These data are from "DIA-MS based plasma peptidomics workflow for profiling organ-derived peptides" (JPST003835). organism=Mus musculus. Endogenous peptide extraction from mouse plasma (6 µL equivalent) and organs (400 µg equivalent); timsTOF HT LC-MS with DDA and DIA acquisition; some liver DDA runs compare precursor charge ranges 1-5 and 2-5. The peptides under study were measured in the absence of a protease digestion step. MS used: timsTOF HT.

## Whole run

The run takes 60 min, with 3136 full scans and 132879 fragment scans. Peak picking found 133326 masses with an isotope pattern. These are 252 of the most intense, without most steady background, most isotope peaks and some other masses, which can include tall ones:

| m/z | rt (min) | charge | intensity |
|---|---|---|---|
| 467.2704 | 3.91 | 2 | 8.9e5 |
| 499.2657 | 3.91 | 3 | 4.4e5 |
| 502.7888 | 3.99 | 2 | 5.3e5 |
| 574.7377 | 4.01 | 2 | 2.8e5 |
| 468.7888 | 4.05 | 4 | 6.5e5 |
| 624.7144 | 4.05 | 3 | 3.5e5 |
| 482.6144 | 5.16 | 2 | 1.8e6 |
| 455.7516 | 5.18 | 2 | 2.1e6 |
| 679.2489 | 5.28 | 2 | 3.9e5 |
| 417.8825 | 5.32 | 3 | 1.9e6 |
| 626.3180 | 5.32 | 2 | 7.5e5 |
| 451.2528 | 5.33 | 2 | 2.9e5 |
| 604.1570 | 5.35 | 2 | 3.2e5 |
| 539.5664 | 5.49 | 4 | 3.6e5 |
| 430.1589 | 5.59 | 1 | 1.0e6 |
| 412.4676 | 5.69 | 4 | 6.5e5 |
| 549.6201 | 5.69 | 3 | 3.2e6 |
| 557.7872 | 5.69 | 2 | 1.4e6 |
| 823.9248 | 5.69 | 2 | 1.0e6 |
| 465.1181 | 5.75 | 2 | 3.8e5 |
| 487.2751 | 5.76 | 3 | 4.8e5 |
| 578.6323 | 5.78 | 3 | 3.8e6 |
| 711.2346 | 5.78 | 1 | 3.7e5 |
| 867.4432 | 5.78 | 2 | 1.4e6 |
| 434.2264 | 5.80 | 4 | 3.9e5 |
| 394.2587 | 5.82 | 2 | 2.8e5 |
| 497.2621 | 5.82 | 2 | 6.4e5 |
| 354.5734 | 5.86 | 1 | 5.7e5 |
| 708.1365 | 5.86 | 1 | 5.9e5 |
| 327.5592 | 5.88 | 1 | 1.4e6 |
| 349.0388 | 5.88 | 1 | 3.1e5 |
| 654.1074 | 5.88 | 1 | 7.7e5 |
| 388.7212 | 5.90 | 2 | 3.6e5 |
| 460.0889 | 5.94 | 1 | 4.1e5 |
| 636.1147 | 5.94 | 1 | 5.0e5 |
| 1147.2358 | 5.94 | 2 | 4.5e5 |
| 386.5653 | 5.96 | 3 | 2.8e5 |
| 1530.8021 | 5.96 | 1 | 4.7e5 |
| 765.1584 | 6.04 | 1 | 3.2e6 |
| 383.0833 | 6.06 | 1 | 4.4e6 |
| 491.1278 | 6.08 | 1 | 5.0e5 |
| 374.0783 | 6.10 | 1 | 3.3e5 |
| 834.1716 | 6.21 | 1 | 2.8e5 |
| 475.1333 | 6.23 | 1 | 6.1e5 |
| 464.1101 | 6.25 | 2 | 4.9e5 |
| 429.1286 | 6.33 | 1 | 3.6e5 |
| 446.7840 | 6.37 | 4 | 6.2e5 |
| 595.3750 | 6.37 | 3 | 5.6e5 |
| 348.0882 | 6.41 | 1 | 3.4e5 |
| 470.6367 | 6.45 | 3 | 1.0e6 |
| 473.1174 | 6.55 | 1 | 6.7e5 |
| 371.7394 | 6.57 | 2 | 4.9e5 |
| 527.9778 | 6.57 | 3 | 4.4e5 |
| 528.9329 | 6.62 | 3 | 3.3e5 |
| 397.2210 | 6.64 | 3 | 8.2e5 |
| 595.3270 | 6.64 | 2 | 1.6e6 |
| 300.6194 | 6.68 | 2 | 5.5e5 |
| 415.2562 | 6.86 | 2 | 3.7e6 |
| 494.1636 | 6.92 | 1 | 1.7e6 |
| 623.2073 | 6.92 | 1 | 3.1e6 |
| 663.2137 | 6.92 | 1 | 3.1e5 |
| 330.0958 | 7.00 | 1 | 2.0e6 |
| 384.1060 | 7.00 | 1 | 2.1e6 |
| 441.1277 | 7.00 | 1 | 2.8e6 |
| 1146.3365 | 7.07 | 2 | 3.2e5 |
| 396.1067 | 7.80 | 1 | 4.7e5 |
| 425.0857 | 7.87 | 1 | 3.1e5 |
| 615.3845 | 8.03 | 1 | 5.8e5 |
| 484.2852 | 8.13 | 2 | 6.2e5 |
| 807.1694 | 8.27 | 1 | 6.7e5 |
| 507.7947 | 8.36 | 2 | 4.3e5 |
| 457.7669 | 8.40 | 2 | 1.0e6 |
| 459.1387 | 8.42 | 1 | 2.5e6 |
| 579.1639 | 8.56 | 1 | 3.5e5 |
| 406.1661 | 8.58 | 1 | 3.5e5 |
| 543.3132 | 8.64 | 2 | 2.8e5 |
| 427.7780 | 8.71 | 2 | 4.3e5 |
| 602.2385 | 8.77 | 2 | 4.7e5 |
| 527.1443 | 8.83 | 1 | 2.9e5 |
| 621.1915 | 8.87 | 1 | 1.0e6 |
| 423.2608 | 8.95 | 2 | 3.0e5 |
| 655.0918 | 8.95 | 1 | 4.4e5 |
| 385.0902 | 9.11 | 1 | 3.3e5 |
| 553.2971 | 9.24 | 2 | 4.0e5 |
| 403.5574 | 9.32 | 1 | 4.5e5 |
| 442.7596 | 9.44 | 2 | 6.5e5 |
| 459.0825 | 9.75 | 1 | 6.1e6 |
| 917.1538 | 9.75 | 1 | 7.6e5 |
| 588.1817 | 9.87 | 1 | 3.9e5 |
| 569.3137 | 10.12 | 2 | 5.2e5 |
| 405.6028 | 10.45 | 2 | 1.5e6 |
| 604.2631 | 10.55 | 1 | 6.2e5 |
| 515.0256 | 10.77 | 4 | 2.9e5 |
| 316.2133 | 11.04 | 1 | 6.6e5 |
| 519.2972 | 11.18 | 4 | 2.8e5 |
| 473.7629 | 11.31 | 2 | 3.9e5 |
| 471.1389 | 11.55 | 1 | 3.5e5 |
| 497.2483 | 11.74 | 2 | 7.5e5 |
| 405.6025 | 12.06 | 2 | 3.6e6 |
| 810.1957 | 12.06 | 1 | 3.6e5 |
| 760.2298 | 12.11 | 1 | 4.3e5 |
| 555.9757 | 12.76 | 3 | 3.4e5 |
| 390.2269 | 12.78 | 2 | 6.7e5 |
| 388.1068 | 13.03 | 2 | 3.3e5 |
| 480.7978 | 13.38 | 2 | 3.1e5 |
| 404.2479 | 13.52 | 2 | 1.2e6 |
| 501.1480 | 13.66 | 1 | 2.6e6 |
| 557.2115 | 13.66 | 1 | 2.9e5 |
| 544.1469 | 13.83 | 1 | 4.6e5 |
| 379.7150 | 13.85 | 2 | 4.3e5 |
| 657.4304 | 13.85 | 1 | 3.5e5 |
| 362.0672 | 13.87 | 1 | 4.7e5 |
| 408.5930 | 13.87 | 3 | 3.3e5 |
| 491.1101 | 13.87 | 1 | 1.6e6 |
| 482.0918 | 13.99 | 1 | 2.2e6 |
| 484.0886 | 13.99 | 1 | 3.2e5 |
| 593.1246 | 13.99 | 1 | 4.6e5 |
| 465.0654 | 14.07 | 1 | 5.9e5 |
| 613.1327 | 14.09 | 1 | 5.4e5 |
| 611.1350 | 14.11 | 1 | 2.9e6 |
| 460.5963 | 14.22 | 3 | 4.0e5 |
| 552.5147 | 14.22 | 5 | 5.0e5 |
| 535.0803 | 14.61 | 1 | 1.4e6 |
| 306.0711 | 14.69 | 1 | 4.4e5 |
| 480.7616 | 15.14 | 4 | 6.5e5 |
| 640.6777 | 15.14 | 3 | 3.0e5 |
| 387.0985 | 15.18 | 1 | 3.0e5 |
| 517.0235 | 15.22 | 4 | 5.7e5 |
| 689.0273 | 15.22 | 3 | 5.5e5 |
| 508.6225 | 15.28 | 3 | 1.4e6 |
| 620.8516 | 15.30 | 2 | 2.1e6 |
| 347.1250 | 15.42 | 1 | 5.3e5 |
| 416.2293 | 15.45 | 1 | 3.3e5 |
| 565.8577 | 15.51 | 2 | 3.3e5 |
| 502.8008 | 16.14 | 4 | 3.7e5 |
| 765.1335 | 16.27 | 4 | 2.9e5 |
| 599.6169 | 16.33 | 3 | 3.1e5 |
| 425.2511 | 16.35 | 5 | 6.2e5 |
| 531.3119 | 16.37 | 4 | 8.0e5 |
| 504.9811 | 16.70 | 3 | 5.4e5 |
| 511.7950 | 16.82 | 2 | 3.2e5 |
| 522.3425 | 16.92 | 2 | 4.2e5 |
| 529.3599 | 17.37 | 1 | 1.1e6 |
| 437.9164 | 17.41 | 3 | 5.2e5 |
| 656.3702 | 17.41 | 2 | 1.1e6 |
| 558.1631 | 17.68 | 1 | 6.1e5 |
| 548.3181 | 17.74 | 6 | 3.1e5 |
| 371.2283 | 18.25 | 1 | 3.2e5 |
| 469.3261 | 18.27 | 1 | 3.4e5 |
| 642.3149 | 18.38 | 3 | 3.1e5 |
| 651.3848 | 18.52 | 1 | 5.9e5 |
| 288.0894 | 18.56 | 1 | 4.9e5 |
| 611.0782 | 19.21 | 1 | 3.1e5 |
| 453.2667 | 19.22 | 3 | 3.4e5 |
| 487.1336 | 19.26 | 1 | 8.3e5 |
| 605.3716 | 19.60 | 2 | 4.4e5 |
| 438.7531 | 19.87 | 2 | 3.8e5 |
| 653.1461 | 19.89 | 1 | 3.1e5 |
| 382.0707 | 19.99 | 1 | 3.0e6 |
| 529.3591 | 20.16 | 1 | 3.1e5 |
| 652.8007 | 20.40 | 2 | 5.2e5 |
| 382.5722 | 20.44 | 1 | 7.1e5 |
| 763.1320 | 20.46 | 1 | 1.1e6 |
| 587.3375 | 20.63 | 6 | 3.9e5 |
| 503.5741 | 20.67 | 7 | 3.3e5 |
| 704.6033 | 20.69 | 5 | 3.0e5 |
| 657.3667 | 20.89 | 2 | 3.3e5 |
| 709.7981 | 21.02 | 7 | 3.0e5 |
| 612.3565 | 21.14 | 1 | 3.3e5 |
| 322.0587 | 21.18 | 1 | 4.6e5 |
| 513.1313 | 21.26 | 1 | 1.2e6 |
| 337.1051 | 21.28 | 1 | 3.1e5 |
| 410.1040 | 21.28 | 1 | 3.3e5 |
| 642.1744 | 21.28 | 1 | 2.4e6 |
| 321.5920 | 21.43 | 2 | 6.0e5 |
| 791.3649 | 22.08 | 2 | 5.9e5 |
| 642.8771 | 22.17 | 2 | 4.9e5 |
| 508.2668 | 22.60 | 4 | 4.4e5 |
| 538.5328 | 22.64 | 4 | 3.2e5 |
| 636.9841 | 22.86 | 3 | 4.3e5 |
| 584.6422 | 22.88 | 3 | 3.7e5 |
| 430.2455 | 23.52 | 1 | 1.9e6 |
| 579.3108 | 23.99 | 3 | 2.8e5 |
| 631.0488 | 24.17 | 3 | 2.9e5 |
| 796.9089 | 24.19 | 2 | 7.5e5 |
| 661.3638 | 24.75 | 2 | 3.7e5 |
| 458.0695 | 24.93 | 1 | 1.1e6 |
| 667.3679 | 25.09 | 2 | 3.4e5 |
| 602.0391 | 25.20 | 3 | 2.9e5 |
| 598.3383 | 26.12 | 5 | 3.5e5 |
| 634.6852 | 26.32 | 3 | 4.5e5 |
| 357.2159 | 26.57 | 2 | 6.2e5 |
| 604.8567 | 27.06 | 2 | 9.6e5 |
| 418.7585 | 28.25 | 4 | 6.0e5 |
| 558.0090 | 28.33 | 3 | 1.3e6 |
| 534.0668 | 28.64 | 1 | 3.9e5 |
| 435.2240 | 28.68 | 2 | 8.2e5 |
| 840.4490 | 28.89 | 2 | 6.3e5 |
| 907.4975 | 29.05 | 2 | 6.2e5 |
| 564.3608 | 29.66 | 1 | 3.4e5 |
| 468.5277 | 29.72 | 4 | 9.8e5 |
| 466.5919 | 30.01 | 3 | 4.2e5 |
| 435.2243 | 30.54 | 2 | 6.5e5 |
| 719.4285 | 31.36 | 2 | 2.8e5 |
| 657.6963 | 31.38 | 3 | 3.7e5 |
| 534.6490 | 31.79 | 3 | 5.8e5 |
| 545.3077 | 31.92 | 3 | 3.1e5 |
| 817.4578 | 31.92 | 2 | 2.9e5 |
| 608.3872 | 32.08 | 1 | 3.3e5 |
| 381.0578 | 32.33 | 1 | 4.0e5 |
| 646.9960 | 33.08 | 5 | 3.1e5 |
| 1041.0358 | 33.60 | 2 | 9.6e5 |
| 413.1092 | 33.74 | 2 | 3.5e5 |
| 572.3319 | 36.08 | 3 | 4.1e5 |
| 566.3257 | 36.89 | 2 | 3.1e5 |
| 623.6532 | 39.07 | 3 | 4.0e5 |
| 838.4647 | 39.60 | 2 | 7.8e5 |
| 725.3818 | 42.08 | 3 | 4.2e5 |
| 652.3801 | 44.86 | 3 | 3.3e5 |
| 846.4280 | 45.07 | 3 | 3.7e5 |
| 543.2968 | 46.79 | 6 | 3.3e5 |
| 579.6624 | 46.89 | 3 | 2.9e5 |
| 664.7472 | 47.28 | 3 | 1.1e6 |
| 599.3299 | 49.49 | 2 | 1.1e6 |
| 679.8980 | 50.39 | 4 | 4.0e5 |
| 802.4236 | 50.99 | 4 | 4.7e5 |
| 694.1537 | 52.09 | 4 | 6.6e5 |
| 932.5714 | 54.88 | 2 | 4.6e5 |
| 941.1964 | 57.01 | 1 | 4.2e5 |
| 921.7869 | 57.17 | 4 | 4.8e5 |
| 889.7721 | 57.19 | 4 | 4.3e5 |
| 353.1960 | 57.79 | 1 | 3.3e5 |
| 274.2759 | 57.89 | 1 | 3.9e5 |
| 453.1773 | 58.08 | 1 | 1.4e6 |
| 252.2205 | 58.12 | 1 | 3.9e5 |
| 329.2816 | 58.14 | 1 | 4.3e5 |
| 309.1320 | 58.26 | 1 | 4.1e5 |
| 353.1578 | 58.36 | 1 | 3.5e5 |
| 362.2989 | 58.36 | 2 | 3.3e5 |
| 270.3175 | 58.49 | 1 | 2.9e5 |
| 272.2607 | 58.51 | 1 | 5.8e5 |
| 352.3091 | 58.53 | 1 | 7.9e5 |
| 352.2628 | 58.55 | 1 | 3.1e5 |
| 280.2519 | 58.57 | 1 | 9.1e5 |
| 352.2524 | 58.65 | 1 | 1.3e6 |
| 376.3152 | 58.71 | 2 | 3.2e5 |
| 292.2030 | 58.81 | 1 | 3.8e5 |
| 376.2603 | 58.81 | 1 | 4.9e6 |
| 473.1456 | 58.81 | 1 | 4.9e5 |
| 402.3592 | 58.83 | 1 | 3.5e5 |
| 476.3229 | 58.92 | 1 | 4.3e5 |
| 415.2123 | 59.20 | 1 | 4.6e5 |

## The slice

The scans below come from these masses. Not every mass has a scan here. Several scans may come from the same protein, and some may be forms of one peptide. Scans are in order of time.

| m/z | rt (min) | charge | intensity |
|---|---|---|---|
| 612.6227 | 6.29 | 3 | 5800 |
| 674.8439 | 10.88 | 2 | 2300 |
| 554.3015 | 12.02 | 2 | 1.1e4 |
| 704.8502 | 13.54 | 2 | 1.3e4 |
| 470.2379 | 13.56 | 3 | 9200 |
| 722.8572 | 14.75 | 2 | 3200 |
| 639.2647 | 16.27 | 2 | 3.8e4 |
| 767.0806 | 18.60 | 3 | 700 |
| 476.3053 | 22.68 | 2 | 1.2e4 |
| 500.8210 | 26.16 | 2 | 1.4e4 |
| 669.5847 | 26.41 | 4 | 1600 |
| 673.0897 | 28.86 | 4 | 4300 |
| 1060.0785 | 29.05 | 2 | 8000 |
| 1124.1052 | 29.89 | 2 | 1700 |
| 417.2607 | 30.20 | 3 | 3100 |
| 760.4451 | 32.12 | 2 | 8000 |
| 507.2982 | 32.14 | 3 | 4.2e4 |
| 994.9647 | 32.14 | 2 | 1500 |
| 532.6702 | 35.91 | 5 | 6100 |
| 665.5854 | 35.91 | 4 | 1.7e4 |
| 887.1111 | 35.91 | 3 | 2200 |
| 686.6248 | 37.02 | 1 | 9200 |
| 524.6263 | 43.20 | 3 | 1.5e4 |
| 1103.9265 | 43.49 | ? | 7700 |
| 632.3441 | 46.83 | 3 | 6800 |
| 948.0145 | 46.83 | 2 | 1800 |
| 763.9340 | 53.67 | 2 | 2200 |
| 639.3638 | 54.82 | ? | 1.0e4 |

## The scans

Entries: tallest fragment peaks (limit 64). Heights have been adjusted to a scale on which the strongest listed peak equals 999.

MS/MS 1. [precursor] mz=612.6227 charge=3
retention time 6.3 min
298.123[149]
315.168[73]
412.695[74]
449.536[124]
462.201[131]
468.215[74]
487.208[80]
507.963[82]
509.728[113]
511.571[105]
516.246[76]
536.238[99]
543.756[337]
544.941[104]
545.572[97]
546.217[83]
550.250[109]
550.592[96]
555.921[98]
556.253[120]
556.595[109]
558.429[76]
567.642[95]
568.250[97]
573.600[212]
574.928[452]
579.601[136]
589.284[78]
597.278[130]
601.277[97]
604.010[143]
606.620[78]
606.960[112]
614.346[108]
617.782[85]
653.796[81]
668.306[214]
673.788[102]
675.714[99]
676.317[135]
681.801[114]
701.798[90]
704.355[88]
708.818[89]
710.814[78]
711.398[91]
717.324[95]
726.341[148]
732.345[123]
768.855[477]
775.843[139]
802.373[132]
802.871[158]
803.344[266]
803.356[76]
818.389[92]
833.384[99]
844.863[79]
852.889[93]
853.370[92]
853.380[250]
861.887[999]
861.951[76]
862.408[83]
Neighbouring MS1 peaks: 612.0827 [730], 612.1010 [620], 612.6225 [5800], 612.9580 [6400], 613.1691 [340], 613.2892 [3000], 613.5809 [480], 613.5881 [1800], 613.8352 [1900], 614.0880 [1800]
Proposed peptide: IGEGQQHHMGGSKQAGDV
Certainty: 90%
Protein: Fibrinogen gamma chain (Fgg, Q8VCM7)
Peak annotations: b5-NH3 (468.22), b9^2+ (509.73), y11^2+ (543.76), y16^3+ (555.92), y16^3+ iso1 (556.25), y17^3+ (574.93), precursor-H2O^3+ (606.62), precursor-H2O^3+ iso1 (606.96), y13^2+ (676.32), y7 (704.36), b7-H2O (732.35), y15^2+ (768.86), b16^2+ (802.37), b16^2+ iso1 (802.87), y9 (818.39), y16^2+ (833.38), y17-H2O^2+ (852.89), y17-NH3^2+ (853.37), y17^2+ (861.89)

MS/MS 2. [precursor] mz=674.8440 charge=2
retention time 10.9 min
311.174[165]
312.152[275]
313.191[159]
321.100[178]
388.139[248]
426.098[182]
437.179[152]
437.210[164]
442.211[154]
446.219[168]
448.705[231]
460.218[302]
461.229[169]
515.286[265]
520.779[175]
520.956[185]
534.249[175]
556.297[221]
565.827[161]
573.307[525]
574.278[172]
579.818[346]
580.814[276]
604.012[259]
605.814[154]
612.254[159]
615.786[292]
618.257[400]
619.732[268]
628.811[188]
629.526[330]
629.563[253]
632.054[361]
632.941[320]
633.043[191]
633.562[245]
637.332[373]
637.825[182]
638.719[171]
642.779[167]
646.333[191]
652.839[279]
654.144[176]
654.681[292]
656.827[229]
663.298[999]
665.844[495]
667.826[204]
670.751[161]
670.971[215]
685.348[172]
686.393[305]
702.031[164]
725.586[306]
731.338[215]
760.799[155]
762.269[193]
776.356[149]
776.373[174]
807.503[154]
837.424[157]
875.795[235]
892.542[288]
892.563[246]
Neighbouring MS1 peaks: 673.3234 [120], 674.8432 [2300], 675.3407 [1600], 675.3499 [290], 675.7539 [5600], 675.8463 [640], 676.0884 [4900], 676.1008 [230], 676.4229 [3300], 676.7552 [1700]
Proposed peptide: KAEMIIEKNTDG
Certainty: 99%
Protein: Retinoid-inducible serine carboxypeptidase (Scpep1, Q920A5)
Peak annotations: b3-H2O (311.17), b3-NH3 (312.15), y4-H2O (388.14), b4-H2O (442.21), b4 (460.22), b9-NH3^2+ (520.78), y5 (534.25), b5 (573.31), b10^2+ (579.82), b11-NH3^2+ (628.81), b11^2+ (637.33), y6 (663.30), precursor-H2O^2+ (665.84), b6 (686.39), y7 (776.37)

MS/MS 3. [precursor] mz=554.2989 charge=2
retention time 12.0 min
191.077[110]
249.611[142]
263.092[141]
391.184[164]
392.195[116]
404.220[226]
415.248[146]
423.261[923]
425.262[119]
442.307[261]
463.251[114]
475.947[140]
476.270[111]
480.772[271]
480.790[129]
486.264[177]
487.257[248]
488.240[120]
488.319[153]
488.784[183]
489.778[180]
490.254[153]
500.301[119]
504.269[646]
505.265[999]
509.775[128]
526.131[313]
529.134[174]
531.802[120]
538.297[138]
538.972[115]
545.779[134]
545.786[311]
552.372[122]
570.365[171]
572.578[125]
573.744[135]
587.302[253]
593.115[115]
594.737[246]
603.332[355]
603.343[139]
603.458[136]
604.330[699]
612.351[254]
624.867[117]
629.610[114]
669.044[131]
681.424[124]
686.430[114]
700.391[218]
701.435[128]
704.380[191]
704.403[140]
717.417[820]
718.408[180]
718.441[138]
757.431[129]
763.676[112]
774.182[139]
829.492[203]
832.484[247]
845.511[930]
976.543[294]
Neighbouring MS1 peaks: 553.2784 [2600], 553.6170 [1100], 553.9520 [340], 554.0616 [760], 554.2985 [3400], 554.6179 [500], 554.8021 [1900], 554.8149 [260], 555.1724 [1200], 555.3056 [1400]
Proposed peptide: MMKLVTKQE
Certainty: 99%
Protein: Retinoid-inducible serine carboxypeptidase (Scpep1, Q920A5)
Peak annotations: b2 (263.09), b3 (391.18), y3 (404.22), y7^2+ (423.26), KLVT internal (442.31), b8^2+ (480.77), b4-H2O (486.26), y4-H2O (487.26), y4-NH3 (488.24), y8^2+ (488.78), b4 (504.27), y4 (505.27), precursor-NH3^2+ (545.79), y5-NH3 (587.30), b5 (603.33), y5 (604.33), y6-NH3 (700.39), b6 (704.38), y6 (717.42), b7 (832.48), y7 (845.51), y8 (976.54)

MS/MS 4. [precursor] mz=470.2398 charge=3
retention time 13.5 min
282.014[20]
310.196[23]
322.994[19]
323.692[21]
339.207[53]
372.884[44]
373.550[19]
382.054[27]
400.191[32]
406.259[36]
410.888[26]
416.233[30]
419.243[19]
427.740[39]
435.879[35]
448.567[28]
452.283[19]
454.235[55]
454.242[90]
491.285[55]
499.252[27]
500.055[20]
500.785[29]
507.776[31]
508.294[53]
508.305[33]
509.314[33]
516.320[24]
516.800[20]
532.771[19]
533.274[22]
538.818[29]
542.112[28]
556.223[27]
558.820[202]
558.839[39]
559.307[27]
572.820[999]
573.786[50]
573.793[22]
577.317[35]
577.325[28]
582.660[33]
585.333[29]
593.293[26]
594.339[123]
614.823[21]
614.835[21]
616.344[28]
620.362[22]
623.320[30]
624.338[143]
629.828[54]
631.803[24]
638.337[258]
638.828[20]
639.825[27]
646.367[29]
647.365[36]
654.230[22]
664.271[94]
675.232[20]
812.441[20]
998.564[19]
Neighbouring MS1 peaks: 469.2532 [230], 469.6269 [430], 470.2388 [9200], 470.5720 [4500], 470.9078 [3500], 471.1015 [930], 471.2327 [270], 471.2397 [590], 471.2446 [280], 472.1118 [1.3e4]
Proposed peptide: YVRNLVRNEMD
Certainty: 99%
Protein: BH3-interacting domain death agonist (Bid, P70444)
Peak annotations: b5^2+ (323.69), RNE internal (400.19), b3 (419.24), b8^2+ (508.29), b4 (533.27), b9^2+ (572.82), y9^2+ (573.79), y10^2+ (623.32), b10-NH3^2+ (629.83), b10^2+ (638.34), b5 (646.37), y5 (664.27), b8-NH3 (998.56)

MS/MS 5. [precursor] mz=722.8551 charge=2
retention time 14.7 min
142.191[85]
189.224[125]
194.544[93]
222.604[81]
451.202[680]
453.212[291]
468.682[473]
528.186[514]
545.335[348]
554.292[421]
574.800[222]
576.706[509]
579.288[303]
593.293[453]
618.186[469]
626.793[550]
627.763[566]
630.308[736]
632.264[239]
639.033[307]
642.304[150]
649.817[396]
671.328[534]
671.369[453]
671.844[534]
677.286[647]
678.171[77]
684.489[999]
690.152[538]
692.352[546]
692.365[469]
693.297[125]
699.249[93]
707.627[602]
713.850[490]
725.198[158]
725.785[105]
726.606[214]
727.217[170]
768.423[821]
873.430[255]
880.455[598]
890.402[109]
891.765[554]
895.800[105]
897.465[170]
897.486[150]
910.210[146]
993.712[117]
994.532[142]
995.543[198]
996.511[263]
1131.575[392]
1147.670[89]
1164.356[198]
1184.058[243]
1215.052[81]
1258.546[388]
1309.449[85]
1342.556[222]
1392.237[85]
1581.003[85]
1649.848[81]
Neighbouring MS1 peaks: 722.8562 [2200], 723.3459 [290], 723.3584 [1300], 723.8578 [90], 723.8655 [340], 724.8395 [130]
Proposed peptide: [+42.0106]-AAEHPEPPKGELQ
Certainty: 75%
Protein: Splicing factor 3B subunit 2 (Sf3b2, Q3UJB0), if the peptide is right
Peak annotations: b12^2+ (649.82), y6 (671.37), b6 (677.29), precursor-H2O^2+ (713.85), y7 (768.42), y8 (897.47), y10 (1131.58)

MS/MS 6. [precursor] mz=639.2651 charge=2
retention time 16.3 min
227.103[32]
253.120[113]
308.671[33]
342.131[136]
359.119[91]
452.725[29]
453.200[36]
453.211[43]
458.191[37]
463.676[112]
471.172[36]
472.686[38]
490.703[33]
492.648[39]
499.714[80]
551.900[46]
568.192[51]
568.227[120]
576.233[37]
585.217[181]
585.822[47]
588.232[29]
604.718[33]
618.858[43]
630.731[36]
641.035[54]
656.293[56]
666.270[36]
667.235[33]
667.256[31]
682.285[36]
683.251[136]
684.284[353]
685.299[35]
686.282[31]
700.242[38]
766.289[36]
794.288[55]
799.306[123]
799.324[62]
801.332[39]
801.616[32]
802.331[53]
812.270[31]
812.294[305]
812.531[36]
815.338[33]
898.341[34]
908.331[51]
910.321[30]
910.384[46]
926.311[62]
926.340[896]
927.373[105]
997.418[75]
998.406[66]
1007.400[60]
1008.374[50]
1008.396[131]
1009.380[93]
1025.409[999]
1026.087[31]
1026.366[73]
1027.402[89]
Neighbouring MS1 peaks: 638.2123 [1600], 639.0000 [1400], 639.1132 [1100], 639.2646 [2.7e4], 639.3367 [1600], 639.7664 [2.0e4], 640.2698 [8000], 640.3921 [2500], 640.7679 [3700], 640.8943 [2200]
Proposed peptide: DPEPEDENVYA
Certainty: 98%
Protein: NADH dehydrogenase [ubiquinone] 1 beta subcomplex subunit 11, mitochondrial (Ndufb11, O09111)
Peak annotations: PE internal (227.10), y2 (253.12), b3 (342.13), DEN internal (359.12), PEPE internal (453.20), DENV internal (458.19), EPED internal (471.17), b5 (568.23), PEDEN internal (585.22), b6 (683.25), PEDENV internal (684.28), b7-H2O (794.29), b7 (812.29), a8 (898.34), b8-H2O (908.33), b8 (926.34), a9 (997.42), b9-H2O (1007.40), b9-NH3 (1008.37), b9 (1025.41)

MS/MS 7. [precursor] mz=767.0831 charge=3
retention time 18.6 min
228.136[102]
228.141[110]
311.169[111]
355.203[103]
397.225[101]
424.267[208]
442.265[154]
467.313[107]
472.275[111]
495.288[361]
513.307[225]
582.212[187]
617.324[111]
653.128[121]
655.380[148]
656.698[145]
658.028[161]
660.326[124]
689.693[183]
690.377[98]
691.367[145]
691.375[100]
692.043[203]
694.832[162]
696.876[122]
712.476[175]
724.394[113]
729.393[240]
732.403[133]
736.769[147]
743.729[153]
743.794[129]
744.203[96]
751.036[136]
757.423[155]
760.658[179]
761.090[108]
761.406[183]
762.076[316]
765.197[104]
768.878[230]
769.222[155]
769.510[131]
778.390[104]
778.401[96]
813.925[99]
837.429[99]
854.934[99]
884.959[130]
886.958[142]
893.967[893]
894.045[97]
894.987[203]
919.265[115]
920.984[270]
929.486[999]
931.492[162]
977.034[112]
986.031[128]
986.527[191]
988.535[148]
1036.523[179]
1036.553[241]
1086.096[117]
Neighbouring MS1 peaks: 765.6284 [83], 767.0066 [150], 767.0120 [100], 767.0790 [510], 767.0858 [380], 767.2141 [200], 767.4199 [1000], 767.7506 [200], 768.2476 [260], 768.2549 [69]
Proposed peptide: AGVTLAPLQRNAAEAKHNHSTL
Certainty: 90%
Protein: Nicotinamide/nicotinic acid mononucleotide adenylyltransferase 1 (Nmnat1, Q9EPA7)
Peak annotations: b3 (228.14), b4-H2O (311.17), b5 (442.27), b6-H2O (495.29), b6 (513.31), y19^3+ (691.38), b14^2+ (696.88), y20^3+ (724.39), b15^2+ (732.40), precursor-H2O^3+ (761.09), precursor-NH3^3+ (761.41), y16-H2O^2+ (884.96), y16^2+ (893.97), y17-NH3^2+ (920.98), y17^2+ (929.49), y18-H2O^2+ (977.03), y18^2+ (986.03), y18^2+ iso1 (986.53), y9 (1036.52), y19^2+ (1036.55), y20^2+ (1086.10)

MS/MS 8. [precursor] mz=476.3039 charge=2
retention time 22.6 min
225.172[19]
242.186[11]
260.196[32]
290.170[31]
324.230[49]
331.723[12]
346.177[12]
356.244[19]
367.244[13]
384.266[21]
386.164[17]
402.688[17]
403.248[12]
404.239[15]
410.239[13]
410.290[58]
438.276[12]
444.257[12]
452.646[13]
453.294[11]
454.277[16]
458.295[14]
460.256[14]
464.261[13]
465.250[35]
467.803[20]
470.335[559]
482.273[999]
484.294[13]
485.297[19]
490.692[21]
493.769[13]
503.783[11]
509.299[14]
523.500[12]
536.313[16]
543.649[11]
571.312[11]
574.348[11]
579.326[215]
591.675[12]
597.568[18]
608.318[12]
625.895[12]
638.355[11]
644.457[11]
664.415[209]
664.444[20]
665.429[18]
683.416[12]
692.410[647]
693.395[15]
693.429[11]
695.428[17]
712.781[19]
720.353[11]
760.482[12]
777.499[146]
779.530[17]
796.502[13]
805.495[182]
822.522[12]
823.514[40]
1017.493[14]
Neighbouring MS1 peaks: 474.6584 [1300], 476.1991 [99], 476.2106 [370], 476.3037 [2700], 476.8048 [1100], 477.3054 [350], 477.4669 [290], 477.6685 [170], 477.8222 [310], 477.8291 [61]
Proposed peptide: RLPDPLLK
Certainty: 98%
Protein: Lysosomal acid lipase/cholesteryl ester hydrolase (Lipa, Q9Z0M5)
Peak annotations: y2-H2O (242.19), y2 (260.20), b5^2+ (290.17), PLL internal (324.23), b3 (367.24), b7^2+ (403.25), a4 (454.28), b4-H2O (464.26), b4-NH3 (465.25), y4 (470.34), b4 (482.27), b5 (579.33), a6 (664.42), b6 (692.41), a7 (777.50), b7 (805.50)

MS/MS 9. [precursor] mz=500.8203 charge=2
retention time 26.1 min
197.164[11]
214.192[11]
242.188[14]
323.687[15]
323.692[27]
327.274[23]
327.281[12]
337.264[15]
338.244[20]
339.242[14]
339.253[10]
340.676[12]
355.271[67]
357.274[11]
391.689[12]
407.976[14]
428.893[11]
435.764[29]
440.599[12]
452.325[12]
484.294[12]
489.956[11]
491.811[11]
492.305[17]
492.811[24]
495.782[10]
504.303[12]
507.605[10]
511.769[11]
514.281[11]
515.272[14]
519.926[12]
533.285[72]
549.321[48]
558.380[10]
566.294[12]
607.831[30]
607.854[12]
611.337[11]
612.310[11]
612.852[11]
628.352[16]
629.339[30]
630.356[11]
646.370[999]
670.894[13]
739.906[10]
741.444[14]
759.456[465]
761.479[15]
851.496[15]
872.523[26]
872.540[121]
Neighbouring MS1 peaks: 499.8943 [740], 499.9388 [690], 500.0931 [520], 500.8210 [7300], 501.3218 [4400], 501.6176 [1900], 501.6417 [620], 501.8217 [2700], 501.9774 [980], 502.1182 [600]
Proposed peptide: KIIPFNRL
Certainty: 99%
Protein: Fibrinogen gamma chain (Fgg, Q8VCM7)
Peak annotations: a2 (214.19), b2 (242.19), y5^2+ (323.69), a3 (327.27), b3-H2O (337.26), b3-NH3 (338.24), b3 (355.27), b4 (452.33), precursor-H2O^2+ (491.81), precursor-NH3^2+ (492.31), PFNR internal (515.27), y4 (549.32), y5-NH3 (629.34), y5 (646.37), y6 (759.46), y7 (872.54)

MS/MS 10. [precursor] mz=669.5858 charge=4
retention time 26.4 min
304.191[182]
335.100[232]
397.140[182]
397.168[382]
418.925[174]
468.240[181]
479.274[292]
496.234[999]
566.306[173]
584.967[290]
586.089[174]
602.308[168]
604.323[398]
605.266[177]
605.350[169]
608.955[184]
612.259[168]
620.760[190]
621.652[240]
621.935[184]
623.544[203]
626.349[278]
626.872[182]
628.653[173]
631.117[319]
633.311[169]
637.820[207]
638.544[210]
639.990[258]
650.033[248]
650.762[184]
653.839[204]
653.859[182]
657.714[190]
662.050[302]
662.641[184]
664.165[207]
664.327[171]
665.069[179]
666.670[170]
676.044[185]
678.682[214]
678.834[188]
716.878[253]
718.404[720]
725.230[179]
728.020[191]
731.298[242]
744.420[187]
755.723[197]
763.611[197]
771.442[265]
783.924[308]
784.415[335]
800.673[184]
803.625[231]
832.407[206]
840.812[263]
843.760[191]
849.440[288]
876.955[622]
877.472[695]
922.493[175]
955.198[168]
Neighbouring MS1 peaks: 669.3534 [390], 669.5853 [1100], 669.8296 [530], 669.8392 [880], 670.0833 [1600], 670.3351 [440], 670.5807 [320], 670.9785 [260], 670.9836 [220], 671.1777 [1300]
Proposed peptide: AGHMVPSDQGEMALKMM[+15.9949]KLVTKQE
Certainty: 45%
Other contenders: AGHMVPSDQGEMALKM[+15.9949]MKLVTKQE 45%
Positional isomers that this scan does not fully resolve.
Protein: Retinoid-inducible serine carboxypeptidase (Scpep1, Q920A5)
Peak annotations (best match): b4 (397.17), a5 (468.24), y12^3+ (479.27), b5 (496.23), y15^3+ (584.97), y5 (604.32), b12^2+ (620.76), y10^2+ (626.35), precursor-H2O^4+ (665.07), y12^2+ (718.40), y13^2+ (783.92), y15^2+ (876.96)

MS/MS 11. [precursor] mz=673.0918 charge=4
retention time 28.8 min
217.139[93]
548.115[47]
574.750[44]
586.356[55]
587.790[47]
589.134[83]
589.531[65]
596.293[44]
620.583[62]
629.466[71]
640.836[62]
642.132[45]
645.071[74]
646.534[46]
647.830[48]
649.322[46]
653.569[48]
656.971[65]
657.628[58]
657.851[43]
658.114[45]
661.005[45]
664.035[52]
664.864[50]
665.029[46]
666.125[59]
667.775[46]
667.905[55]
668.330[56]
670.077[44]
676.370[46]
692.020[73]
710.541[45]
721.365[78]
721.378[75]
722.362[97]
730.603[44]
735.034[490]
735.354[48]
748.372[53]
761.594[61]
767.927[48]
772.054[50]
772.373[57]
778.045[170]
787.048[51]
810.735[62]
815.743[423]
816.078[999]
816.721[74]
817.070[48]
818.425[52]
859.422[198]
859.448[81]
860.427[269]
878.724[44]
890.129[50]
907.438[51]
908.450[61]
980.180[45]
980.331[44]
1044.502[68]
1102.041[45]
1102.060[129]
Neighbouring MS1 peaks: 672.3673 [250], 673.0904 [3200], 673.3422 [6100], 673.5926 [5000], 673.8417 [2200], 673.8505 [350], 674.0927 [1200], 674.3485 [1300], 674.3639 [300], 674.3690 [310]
Proposed peptide: unknown

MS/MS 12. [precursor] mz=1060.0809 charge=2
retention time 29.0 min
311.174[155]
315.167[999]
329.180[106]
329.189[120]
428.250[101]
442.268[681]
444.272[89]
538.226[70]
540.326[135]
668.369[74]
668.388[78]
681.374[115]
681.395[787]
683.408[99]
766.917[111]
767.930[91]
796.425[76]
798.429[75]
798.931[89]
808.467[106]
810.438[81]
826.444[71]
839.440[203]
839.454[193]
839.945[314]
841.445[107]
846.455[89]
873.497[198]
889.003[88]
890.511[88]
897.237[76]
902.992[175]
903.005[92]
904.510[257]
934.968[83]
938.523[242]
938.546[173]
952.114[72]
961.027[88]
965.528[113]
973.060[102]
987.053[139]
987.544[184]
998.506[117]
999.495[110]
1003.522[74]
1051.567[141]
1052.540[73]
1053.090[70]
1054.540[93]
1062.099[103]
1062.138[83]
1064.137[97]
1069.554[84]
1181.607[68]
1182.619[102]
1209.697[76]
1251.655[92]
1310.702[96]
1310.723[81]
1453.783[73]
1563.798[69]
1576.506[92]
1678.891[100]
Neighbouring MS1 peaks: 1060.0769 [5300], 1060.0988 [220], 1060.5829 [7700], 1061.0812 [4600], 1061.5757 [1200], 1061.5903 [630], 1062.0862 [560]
Proposed peptide: ISQIPQENSAIKEPGVLPAQ
Certainty: 99%
Protein: 1-acyl-sn-glycerol-3-phosphate acyltransferase beta (Agpat2, Q8K3K7)
Peak annotations: b3-H2O (311.17), y3 (315.17), b3 (329.18), y4 (428.25), b4 (442.27), y7 (681.40), b7 (796.43), y8 (810.44), y16^2+ (839.44), y16^2+ iso1 (839.95), b16^2+ (846.46), b17^2+ (902.99), y9 (938.52), b19^2+ (987.05), y19^2+ (1003.52), precursor-NH3^2+ (1051.57), b11 (1181.61), y12 (1209.70), y15-NH3 (1563.80)

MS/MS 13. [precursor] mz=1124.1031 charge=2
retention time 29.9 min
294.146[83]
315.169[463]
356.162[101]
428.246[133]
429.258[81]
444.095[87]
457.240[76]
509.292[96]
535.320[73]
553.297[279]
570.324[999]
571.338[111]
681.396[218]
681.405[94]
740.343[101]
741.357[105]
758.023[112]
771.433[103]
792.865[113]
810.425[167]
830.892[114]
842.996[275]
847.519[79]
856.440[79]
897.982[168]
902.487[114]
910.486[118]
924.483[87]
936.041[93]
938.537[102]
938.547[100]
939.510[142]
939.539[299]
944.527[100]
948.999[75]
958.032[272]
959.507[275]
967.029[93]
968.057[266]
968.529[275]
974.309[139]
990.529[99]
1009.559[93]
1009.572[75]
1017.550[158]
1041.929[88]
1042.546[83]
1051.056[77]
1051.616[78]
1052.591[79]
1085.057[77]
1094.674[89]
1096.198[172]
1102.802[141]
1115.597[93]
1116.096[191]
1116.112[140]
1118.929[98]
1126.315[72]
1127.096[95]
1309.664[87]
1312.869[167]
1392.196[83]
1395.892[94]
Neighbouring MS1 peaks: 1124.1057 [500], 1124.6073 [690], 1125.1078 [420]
Compared with scan 12, the neutral mass is about 128.04 Da heavier. Recurring here: that scan's y3, y4, y7, y8 and y9. Moved by the same mass, divided by the ion's charge: scan 12's b4 to 570.32 (b5 here), b7 to 924.48 (b8 here), b11 to 1309.66 (b12 here), b16^2+ to 910.49 (b17^2+ here), b17^2+ to 967.03 (b18^2+ here).
Proposed peptide: QISQIPQENSAIKEPGVLPAQ
Certainty: 99%
Protein: 1-acyl-sn-glycerol-3-phosphate acyltransferase beta (Agpat2, Q8K3K7)
Peak annotations: y3 (315.17), y4 (428.25), b4 (457.24), PGVLPA internal (535.32), b5-NH3 (553.30), b5 (570.32), y7 (681.40), y8 (810.43), b17^2+ (910.49), b8 (924.48), y9 (938.54), b18-H2O^2+ (958.03), b18^2+ (967.03), b20-NH3^2+ (1042.55), b20^2+ (1051.06), y10 (1051.62), precursor-NH3^2+ (1115.60), precursor-NH3^2+ iso1 (1116.10), b12 (1309.66)

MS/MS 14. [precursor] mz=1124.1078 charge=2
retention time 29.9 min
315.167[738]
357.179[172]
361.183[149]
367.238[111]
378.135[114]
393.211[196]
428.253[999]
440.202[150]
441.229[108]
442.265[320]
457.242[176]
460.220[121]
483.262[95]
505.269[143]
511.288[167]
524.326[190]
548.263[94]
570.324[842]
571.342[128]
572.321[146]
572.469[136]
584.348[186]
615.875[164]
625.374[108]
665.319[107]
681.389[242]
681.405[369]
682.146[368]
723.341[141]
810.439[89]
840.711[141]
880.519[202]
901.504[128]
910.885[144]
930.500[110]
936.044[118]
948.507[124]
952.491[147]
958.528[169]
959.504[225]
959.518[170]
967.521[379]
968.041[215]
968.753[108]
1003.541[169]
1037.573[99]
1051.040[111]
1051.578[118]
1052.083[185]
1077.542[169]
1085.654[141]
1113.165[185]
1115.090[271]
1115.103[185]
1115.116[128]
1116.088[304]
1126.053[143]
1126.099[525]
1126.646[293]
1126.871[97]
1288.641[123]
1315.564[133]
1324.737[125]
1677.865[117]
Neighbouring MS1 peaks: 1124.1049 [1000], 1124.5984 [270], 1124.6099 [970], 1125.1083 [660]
Same precursor as scan 13 and at about the same time. Recurring here: scan 13's b4, b5, y3, y4, y7 and y8.
Proposed peptide: QISQIPQENSAIKEPGVLPAQ
Certainty: 85%
Protein: 1-acyl-sn-glycerol-3-phosphate acyltransferase beta (Agpat2, Q8K3K7)
Peak annotations: y3 (315.17), PGVL internal (367.24), y4 (428.25), ISQI internal (442.27), b4 (457.24), b5 (570.32), y6 (584.35), y7 (681.39), y8 (810.44), b18-NH3^2+ (958.53), y19^2+ (1003.54), y20-NH3^2+ (1051.58), y20-NH3^2+ iso1 (1052.08), precursor-H2O^2+ (1115.10), y16 (1677.87)

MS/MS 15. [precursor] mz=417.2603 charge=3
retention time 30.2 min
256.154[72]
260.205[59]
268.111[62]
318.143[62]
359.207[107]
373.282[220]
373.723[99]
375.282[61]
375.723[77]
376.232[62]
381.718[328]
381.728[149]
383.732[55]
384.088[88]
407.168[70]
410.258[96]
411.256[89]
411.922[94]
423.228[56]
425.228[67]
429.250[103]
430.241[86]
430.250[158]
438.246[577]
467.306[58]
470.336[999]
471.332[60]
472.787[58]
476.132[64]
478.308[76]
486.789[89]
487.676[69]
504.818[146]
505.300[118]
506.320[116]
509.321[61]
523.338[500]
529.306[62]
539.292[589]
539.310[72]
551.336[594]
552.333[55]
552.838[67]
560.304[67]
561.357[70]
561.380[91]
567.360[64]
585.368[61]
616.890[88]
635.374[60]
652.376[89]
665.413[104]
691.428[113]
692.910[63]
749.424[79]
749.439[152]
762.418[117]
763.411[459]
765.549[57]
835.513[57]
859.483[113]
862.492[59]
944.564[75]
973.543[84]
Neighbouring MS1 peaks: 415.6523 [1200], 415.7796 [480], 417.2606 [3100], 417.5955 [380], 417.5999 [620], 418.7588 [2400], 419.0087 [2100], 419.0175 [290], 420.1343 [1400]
Relative to scan 8, this peptide measures about 298.17 Da heavier. Shared peaks include that scan's y4. Moved by the same mass, divided by the ion's charge: that scan's b3 to 665.41 (b6 here), b7^2+ to 552.33 (b10^2+ here).
Proposed peptide: QLGRLPDPLLK
Certainty: 99%
Protein: Lysosomal acid lipase/cholesteryl ester hydrolase (Lipa, Q9Z0M5)
Peak annotations: y3 (373.28), b7-H2O^2+ (381.72), precursor-H2O^3+ (411.26), LPDP internal (423.23), b8-H2O^2+ (430.24), b4-NH3 (438.25), y8-H2O^2+ (467.31), y4 (470.34), b9-H2O^2+ (486.79), y9^2+ (504.82), b5-NH3 (551.34), b10^2+ (552.33), y10-NH3^2+ (552.84), y10^2+ (561.36), y5-H2O (567.36), y5 (585.37), b6 (665.41), b7-NH3 (763.41), b8-H2O (859.48), b9-NH3 (973.54)

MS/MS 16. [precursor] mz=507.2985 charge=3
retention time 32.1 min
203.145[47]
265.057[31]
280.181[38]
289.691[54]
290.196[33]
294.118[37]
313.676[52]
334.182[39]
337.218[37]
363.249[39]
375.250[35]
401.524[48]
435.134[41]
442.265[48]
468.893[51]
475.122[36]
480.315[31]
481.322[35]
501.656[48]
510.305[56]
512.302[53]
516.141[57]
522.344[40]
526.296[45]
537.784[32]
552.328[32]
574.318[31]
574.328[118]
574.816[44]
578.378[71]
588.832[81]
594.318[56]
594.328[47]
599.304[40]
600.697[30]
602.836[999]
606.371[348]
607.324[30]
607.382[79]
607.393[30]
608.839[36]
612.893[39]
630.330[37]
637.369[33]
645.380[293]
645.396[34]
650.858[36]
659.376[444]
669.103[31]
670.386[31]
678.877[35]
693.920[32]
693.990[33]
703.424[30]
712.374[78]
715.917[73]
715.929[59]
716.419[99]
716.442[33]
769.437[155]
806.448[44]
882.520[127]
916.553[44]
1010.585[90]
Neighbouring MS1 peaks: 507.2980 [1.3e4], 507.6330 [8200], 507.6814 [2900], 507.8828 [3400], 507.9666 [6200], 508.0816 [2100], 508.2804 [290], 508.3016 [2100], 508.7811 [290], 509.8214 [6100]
Proposed peptide: GPRPVVYLQHGLLA
Certainty: 99%
Protein: Lysosomal acid lipase/cholesteryl ester hydrolase (Lipa, Q9Z0M5)
Peak annotations: y5 (510.31), b10^2+ (574.32), b10^2+ iso1 (574.82), a6 (578.38), b11-NH3^2+ (594.32), b11^2+ (602.84), b6 (606.37), b12-NH3^2+ (650.86), b12^2+ (659.38), b13^2+ (715.92), b13^2+ iso1 (716.42), b7 (769.44), b8 (882.52), b9 (1010.59)

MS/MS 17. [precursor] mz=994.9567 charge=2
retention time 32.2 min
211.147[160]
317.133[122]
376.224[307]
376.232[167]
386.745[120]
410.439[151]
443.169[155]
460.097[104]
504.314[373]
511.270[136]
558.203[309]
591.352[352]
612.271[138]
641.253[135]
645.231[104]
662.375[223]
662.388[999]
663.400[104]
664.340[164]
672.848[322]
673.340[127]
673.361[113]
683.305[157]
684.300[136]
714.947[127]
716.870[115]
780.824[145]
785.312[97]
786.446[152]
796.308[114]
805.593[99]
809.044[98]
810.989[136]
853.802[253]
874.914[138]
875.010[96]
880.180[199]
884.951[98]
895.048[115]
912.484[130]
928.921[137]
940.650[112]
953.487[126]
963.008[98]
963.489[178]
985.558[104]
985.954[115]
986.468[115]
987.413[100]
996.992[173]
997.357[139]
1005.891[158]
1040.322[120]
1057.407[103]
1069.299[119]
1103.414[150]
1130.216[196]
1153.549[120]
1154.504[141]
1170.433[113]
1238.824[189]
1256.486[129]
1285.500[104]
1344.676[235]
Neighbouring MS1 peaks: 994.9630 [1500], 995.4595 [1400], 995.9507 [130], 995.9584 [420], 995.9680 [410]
Proposed peptide: [+42.0106]-AEAEDSPGEQEAAASKPLF
Certainty: 90%
Protein: Protein YIPF6 (Yipf6, Q8BR70)
Peak annotations: y3 (376.22), b4 (443.17), y4 (504.31), b5 (558.20), y5 (591.35), b6 (645.23), y6 (662.39), y13-NH3^2+ (664.34), y13^2+ (672.85), y8-H2O (786.45), precursor-H2O^2+ (985.95), b12 (1256.49), y13 (1344.68)

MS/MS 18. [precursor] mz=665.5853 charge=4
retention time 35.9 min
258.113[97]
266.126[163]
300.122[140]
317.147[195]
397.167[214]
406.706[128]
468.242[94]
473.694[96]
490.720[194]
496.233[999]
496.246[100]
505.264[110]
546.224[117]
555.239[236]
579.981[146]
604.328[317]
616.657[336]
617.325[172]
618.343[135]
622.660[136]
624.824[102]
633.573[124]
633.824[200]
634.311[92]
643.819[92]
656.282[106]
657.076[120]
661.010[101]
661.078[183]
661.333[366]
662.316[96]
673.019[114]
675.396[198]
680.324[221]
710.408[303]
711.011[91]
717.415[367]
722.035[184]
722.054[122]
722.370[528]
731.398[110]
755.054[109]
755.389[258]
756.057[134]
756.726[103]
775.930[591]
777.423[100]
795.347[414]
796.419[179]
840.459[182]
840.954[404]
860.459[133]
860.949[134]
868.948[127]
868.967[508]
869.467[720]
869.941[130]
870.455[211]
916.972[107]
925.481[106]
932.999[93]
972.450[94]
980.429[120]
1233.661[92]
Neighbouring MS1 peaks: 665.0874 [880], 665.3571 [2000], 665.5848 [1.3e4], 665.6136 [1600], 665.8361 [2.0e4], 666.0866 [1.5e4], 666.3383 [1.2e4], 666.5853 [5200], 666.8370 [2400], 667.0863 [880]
Against scan 3, the neutral mass is about 1551.73 Da heavier. The peaks in common include scan 3's y4, y5 and y6.
Proposed peptide: AGHMVPSDQGEMALKMMKLVTKQE
Certainty: 99%
Protein: Retinoid-inducible serine carboxypeptidase (Scpep1, Q920A5)
Peak annotations: y2-H2O (258.11), b3 (266.13), PSD internal (300.12), b4 (397.17), a5 (468.24), b10^2+ (490.72), b5 (496.23), y4 (505.26), b11^2+ (555.24), y5 (604.33), y10^2+ (618.34), y22^4+ (633.57), y22^4+ iso1 (633.82), b13^2+ (656.28), precursor-H2O^4+ (661.08), precursor-NH3^4+ (661.33), b7-H2O (662.32), b7 (680.32), y12^2+ (710.41), y6 (717.42), y19^3+ (722.04), y20^3+ (755.05), y20^3+ iso1 (755.39), y13^2+ (775.93), b8 (795.35), y14^2+ (840.46), y15-NH3^2+ (860.46), y15^2+ (868.97), y15^2+ iso1 (869.47), y16^2+ (933.00), b10 (980.43)

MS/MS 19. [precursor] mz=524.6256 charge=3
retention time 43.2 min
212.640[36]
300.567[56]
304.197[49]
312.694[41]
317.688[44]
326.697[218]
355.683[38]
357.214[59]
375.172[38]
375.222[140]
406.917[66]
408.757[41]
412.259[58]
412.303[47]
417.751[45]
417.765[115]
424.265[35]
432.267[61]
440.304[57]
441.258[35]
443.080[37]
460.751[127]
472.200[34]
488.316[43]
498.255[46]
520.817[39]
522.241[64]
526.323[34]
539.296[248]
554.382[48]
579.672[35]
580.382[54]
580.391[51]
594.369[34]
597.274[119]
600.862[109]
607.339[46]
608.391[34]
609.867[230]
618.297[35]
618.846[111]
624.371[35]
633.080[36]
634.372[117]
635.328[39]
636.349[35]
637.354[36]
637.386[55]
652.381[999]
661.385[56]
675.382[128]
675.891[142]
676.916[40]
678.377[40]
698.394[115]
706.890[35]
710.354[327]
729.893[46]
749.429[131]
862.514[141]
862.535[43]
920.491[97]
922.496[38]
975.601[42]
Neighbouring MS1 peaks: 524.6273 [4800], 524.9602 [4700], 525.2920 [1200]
Proposed peptide: LGRLPDPLLKDMFG
Certainty: 99%
Protein: Lysosomal acid lipase/cholesteryl ester hydrolase (Lipa, Q9Z0M5)
Peak annotations: b6-H2O^2+ (317.69), b6^2+ (326.70), y6^2+ (355.68), LKD internal (357.21), KDM internal (375.17), b7^2+ (375.22), a4 (412.30), GRLP internal (424.27), b4 (440.30), y8^2+ (460.75), KDMF internal (522.24), y5 (597.27), b11-H2O^2+ (600.86), b11^2+ (609.87), b6-H2O (634.37), b6 (652.38), b12^2+ (675.38), PLLKDM internal (698.39), y6 (710.35), y13^2+ (729.89), b7 (749.43), b8 (862.51), y8 (920.49), b9 (975.60)

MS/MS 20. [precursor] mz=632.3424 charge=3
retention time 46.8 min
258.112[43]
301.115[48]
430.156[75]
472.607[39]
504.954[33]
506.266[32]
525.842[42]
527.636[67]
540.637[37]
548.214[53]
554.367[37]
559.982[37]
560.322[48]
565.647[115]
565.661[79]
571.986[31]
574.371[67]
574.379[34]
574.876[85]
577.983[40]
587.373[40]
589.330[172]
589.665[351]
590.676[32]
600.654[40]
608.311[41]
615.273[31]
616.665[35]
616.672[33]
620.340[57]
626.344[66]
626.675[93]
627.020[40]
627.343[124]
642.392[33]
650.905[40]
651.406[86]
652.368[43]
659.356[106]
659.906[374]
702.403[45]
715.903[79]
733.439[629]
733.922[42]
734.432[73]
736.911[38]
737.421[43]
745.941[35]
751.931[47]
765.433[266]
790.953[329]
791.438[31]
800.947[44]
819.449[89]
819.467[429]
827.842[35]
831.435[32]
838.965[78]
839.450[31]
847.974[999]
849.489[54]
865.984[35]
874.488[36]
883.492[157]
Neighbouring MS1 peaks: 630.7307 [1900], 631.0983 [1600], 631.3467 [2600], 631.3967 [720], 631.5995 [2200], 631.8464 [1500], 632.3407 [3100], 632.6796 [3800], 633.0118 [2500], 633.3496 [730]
Proposed peptide: [+42.0106]-SAGGDFGNPLRKFKLVF
Certainty: 99%
Protein: Ras-related protein Rab-6A (Rab6a, P35279) (or a close relative)
Peak annotations: b3 (258.11), AGGD internal (301.12), b5 (430.16), y8^2+ (525.84), y15^3+ (565.65), y9^2+ (574.37), y9^2+ iso1 (574.88), y16^3+ (589.33), y16^3+ iso1 (589.67), precursor-H2O^3+ (626.34), precursor-NH3^3+ (626.68), y11^2+ (659.91), y12^2+ (733.44), y13^2+ (790.95), y14^2+ (819.47), y15-H2O^2+ (838.97), y15-NH3^2+ (839.45), y15^2+ (847.97), y16-H2O^2+ (874.49), y16^2+ (883.49)

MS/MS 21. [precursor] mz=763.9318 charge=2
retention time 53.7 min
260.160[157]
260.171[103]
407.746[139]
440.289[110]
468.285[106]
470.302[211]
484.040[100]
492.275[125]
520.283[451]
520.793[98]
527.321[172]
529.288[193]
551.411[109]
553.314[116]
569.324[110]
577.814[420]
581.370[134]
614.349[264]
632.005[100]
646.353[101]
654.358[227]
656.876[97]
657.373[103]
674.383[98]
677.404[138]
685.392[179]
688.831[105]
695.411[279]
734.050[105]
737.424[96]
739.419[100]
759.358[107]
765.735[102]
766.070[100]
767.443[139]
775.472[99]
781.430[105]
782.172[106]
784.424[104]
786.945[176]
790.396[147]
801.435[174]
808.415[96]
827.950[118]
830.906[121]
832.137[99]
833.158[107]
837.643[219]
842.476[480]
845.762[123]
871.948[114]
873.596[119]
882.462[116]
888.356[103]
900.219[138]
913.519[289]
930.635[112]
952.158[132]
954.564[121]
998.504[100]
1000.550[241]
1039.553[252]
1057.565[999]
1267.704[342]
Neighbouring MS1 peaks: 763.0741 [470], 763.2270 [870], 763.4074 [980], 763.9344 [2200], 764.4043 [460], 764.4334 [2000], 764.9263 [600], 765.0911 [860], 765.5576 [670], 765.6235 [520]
Proposed peptide: APVLSLNFASGPLLQ
Certainty: 99%
Protein: Lysosomal acid lipase/cholesteryl ester hydrolase (Lipa, Q9Z0M5)
Peak annotations: y2 (260.16), a5 (440.29), b5 (468.29), y4 (470.30), y5 (527.32), b6 (581.37), y6 (614.35), b7-H2O (677.40), y7 (685.39), b7 (695.41), b8 (842.48), b9 (913.52), b10 (1000.55), b11-H2O (1039.55), b11 (1057.57), b13 (1267.70)

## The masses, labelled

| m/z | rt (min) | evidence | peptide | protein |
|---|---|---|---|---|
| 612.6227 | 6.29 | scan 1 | IGEGQQHHMGGSKQAGDV | Fgg |
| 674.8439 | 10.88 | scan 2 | KAEMIIEKNTDG | Scpep1 |
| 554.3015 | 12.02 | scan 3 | MMKLVTKQE | Scpep1 |
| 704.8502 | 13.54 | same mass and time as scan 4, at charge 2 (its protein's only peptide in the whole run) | YVRNLVRNEMD | Bid (rests on one peptide) |
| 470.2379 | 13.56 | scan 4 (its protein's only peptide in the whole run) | YVRNLVRNEMD | Bid (rests on one peptide) |
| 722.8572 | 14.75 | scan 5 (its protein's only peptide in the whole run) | [+42.0106]-AAEHPEPPKGELQ (uncertain) | Sf3b2, if the peptide is right (rests on one peptide) |
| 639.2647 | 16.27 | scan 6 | DPEPEDENVYA | Ndufb11 |
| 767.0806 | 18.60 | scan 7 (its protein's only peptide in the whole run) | AGVTLAPLQRNAAEAKHNHSTL | Nmnat1 (rests on one peptide) |
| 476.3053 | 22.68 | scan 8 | RLPDPLLK | Lipa |
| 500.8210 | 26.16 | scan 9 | KIIPFNRL | Fgg |
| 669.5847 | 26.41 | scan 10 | AGHMVPSDQGEMALKMM[+15.9949]KLVTKQE (site uncertain) | Scpep1 |
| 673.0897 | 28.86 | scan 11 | no label | - |
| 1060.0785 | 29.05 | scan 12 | ISQIPQENSAIKEPGVLPAQ | Agpat2 |
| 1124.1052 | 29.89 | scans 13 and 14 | QISQIPQENSAIKEPGVLPAQ | Agpat2 |
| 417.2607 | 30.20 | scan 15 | QLGRLPDPLLK | Lipa |
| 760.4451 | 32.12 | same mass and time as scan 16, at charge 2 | GPRPVVYLQHGLLA | Lipa |
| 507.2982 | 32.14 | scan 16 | GPRPVVYLQHGLLA | Lipa |
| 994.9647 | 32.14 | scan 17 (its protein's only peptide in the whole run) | [+42.0106]-AEAEDSPGEQEAAASKPLF | Yipf6 (rests on one peptide) |
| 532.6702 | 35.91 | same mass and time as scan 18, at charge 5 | AGHMVPSDQGEMALKMMKLVTKQE | Scpep1 |
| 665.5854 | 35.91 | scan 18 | AGHMVPSDQGEMALKMMKLVTKQE | Scpep1 |
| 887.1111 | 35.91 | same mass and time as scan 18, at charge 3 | AGHMVPSDQGEMALKMMKLVTKQE | Scpep1 |
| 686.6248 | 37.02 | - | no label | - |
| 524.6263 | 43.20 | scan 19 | LGRLPDPLLKDMFG | Lipa |
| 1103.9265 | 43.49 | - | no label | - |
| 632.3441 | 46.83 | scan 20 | [+42.0106]-SAGGDFGNPLRKFKLVF | Rab6a (or a close relative) |
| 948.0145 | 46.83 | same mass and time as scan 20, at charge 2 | [+42.0106]-SAGGDFGNPLRKFKLVF | Rab6a (or a close relative) |
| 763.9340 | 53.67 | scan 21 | APVLSLNFASGPLLQ | Lipa |
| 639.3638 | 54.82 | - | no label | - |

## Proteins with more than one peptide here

- Scans 1 and 9: 2 peptides of Fibrinogen gamma chain (Fgg, Q8VCM7). These scans cover residues 410-417 and 419-436 of its 436 residues.
- Scans 2, 3, 10 and 18: 3 peptides of Retinoid-inducible serine carboxypeptidase (Scpep1, Q920A5). These scans cover residues 255-266 and 429-452 of its 452 residues.
- Scans 8, 15, 16, 19 and 21: 5 peptides of Lysosomal acid lipase/cholesteryl ester hydrolase (Lipa, Q9Z0M5). These scans cover residues 75-88 and 199-227 of its 397 residues.
- Scans 12, 13 and 14: 2 peptides of 1-acyl-sn-glycerol-3-phosphate acyltransferase beta (Agpat2, Q8K3K7). These scans cover residues 258-278 of its 278 residues.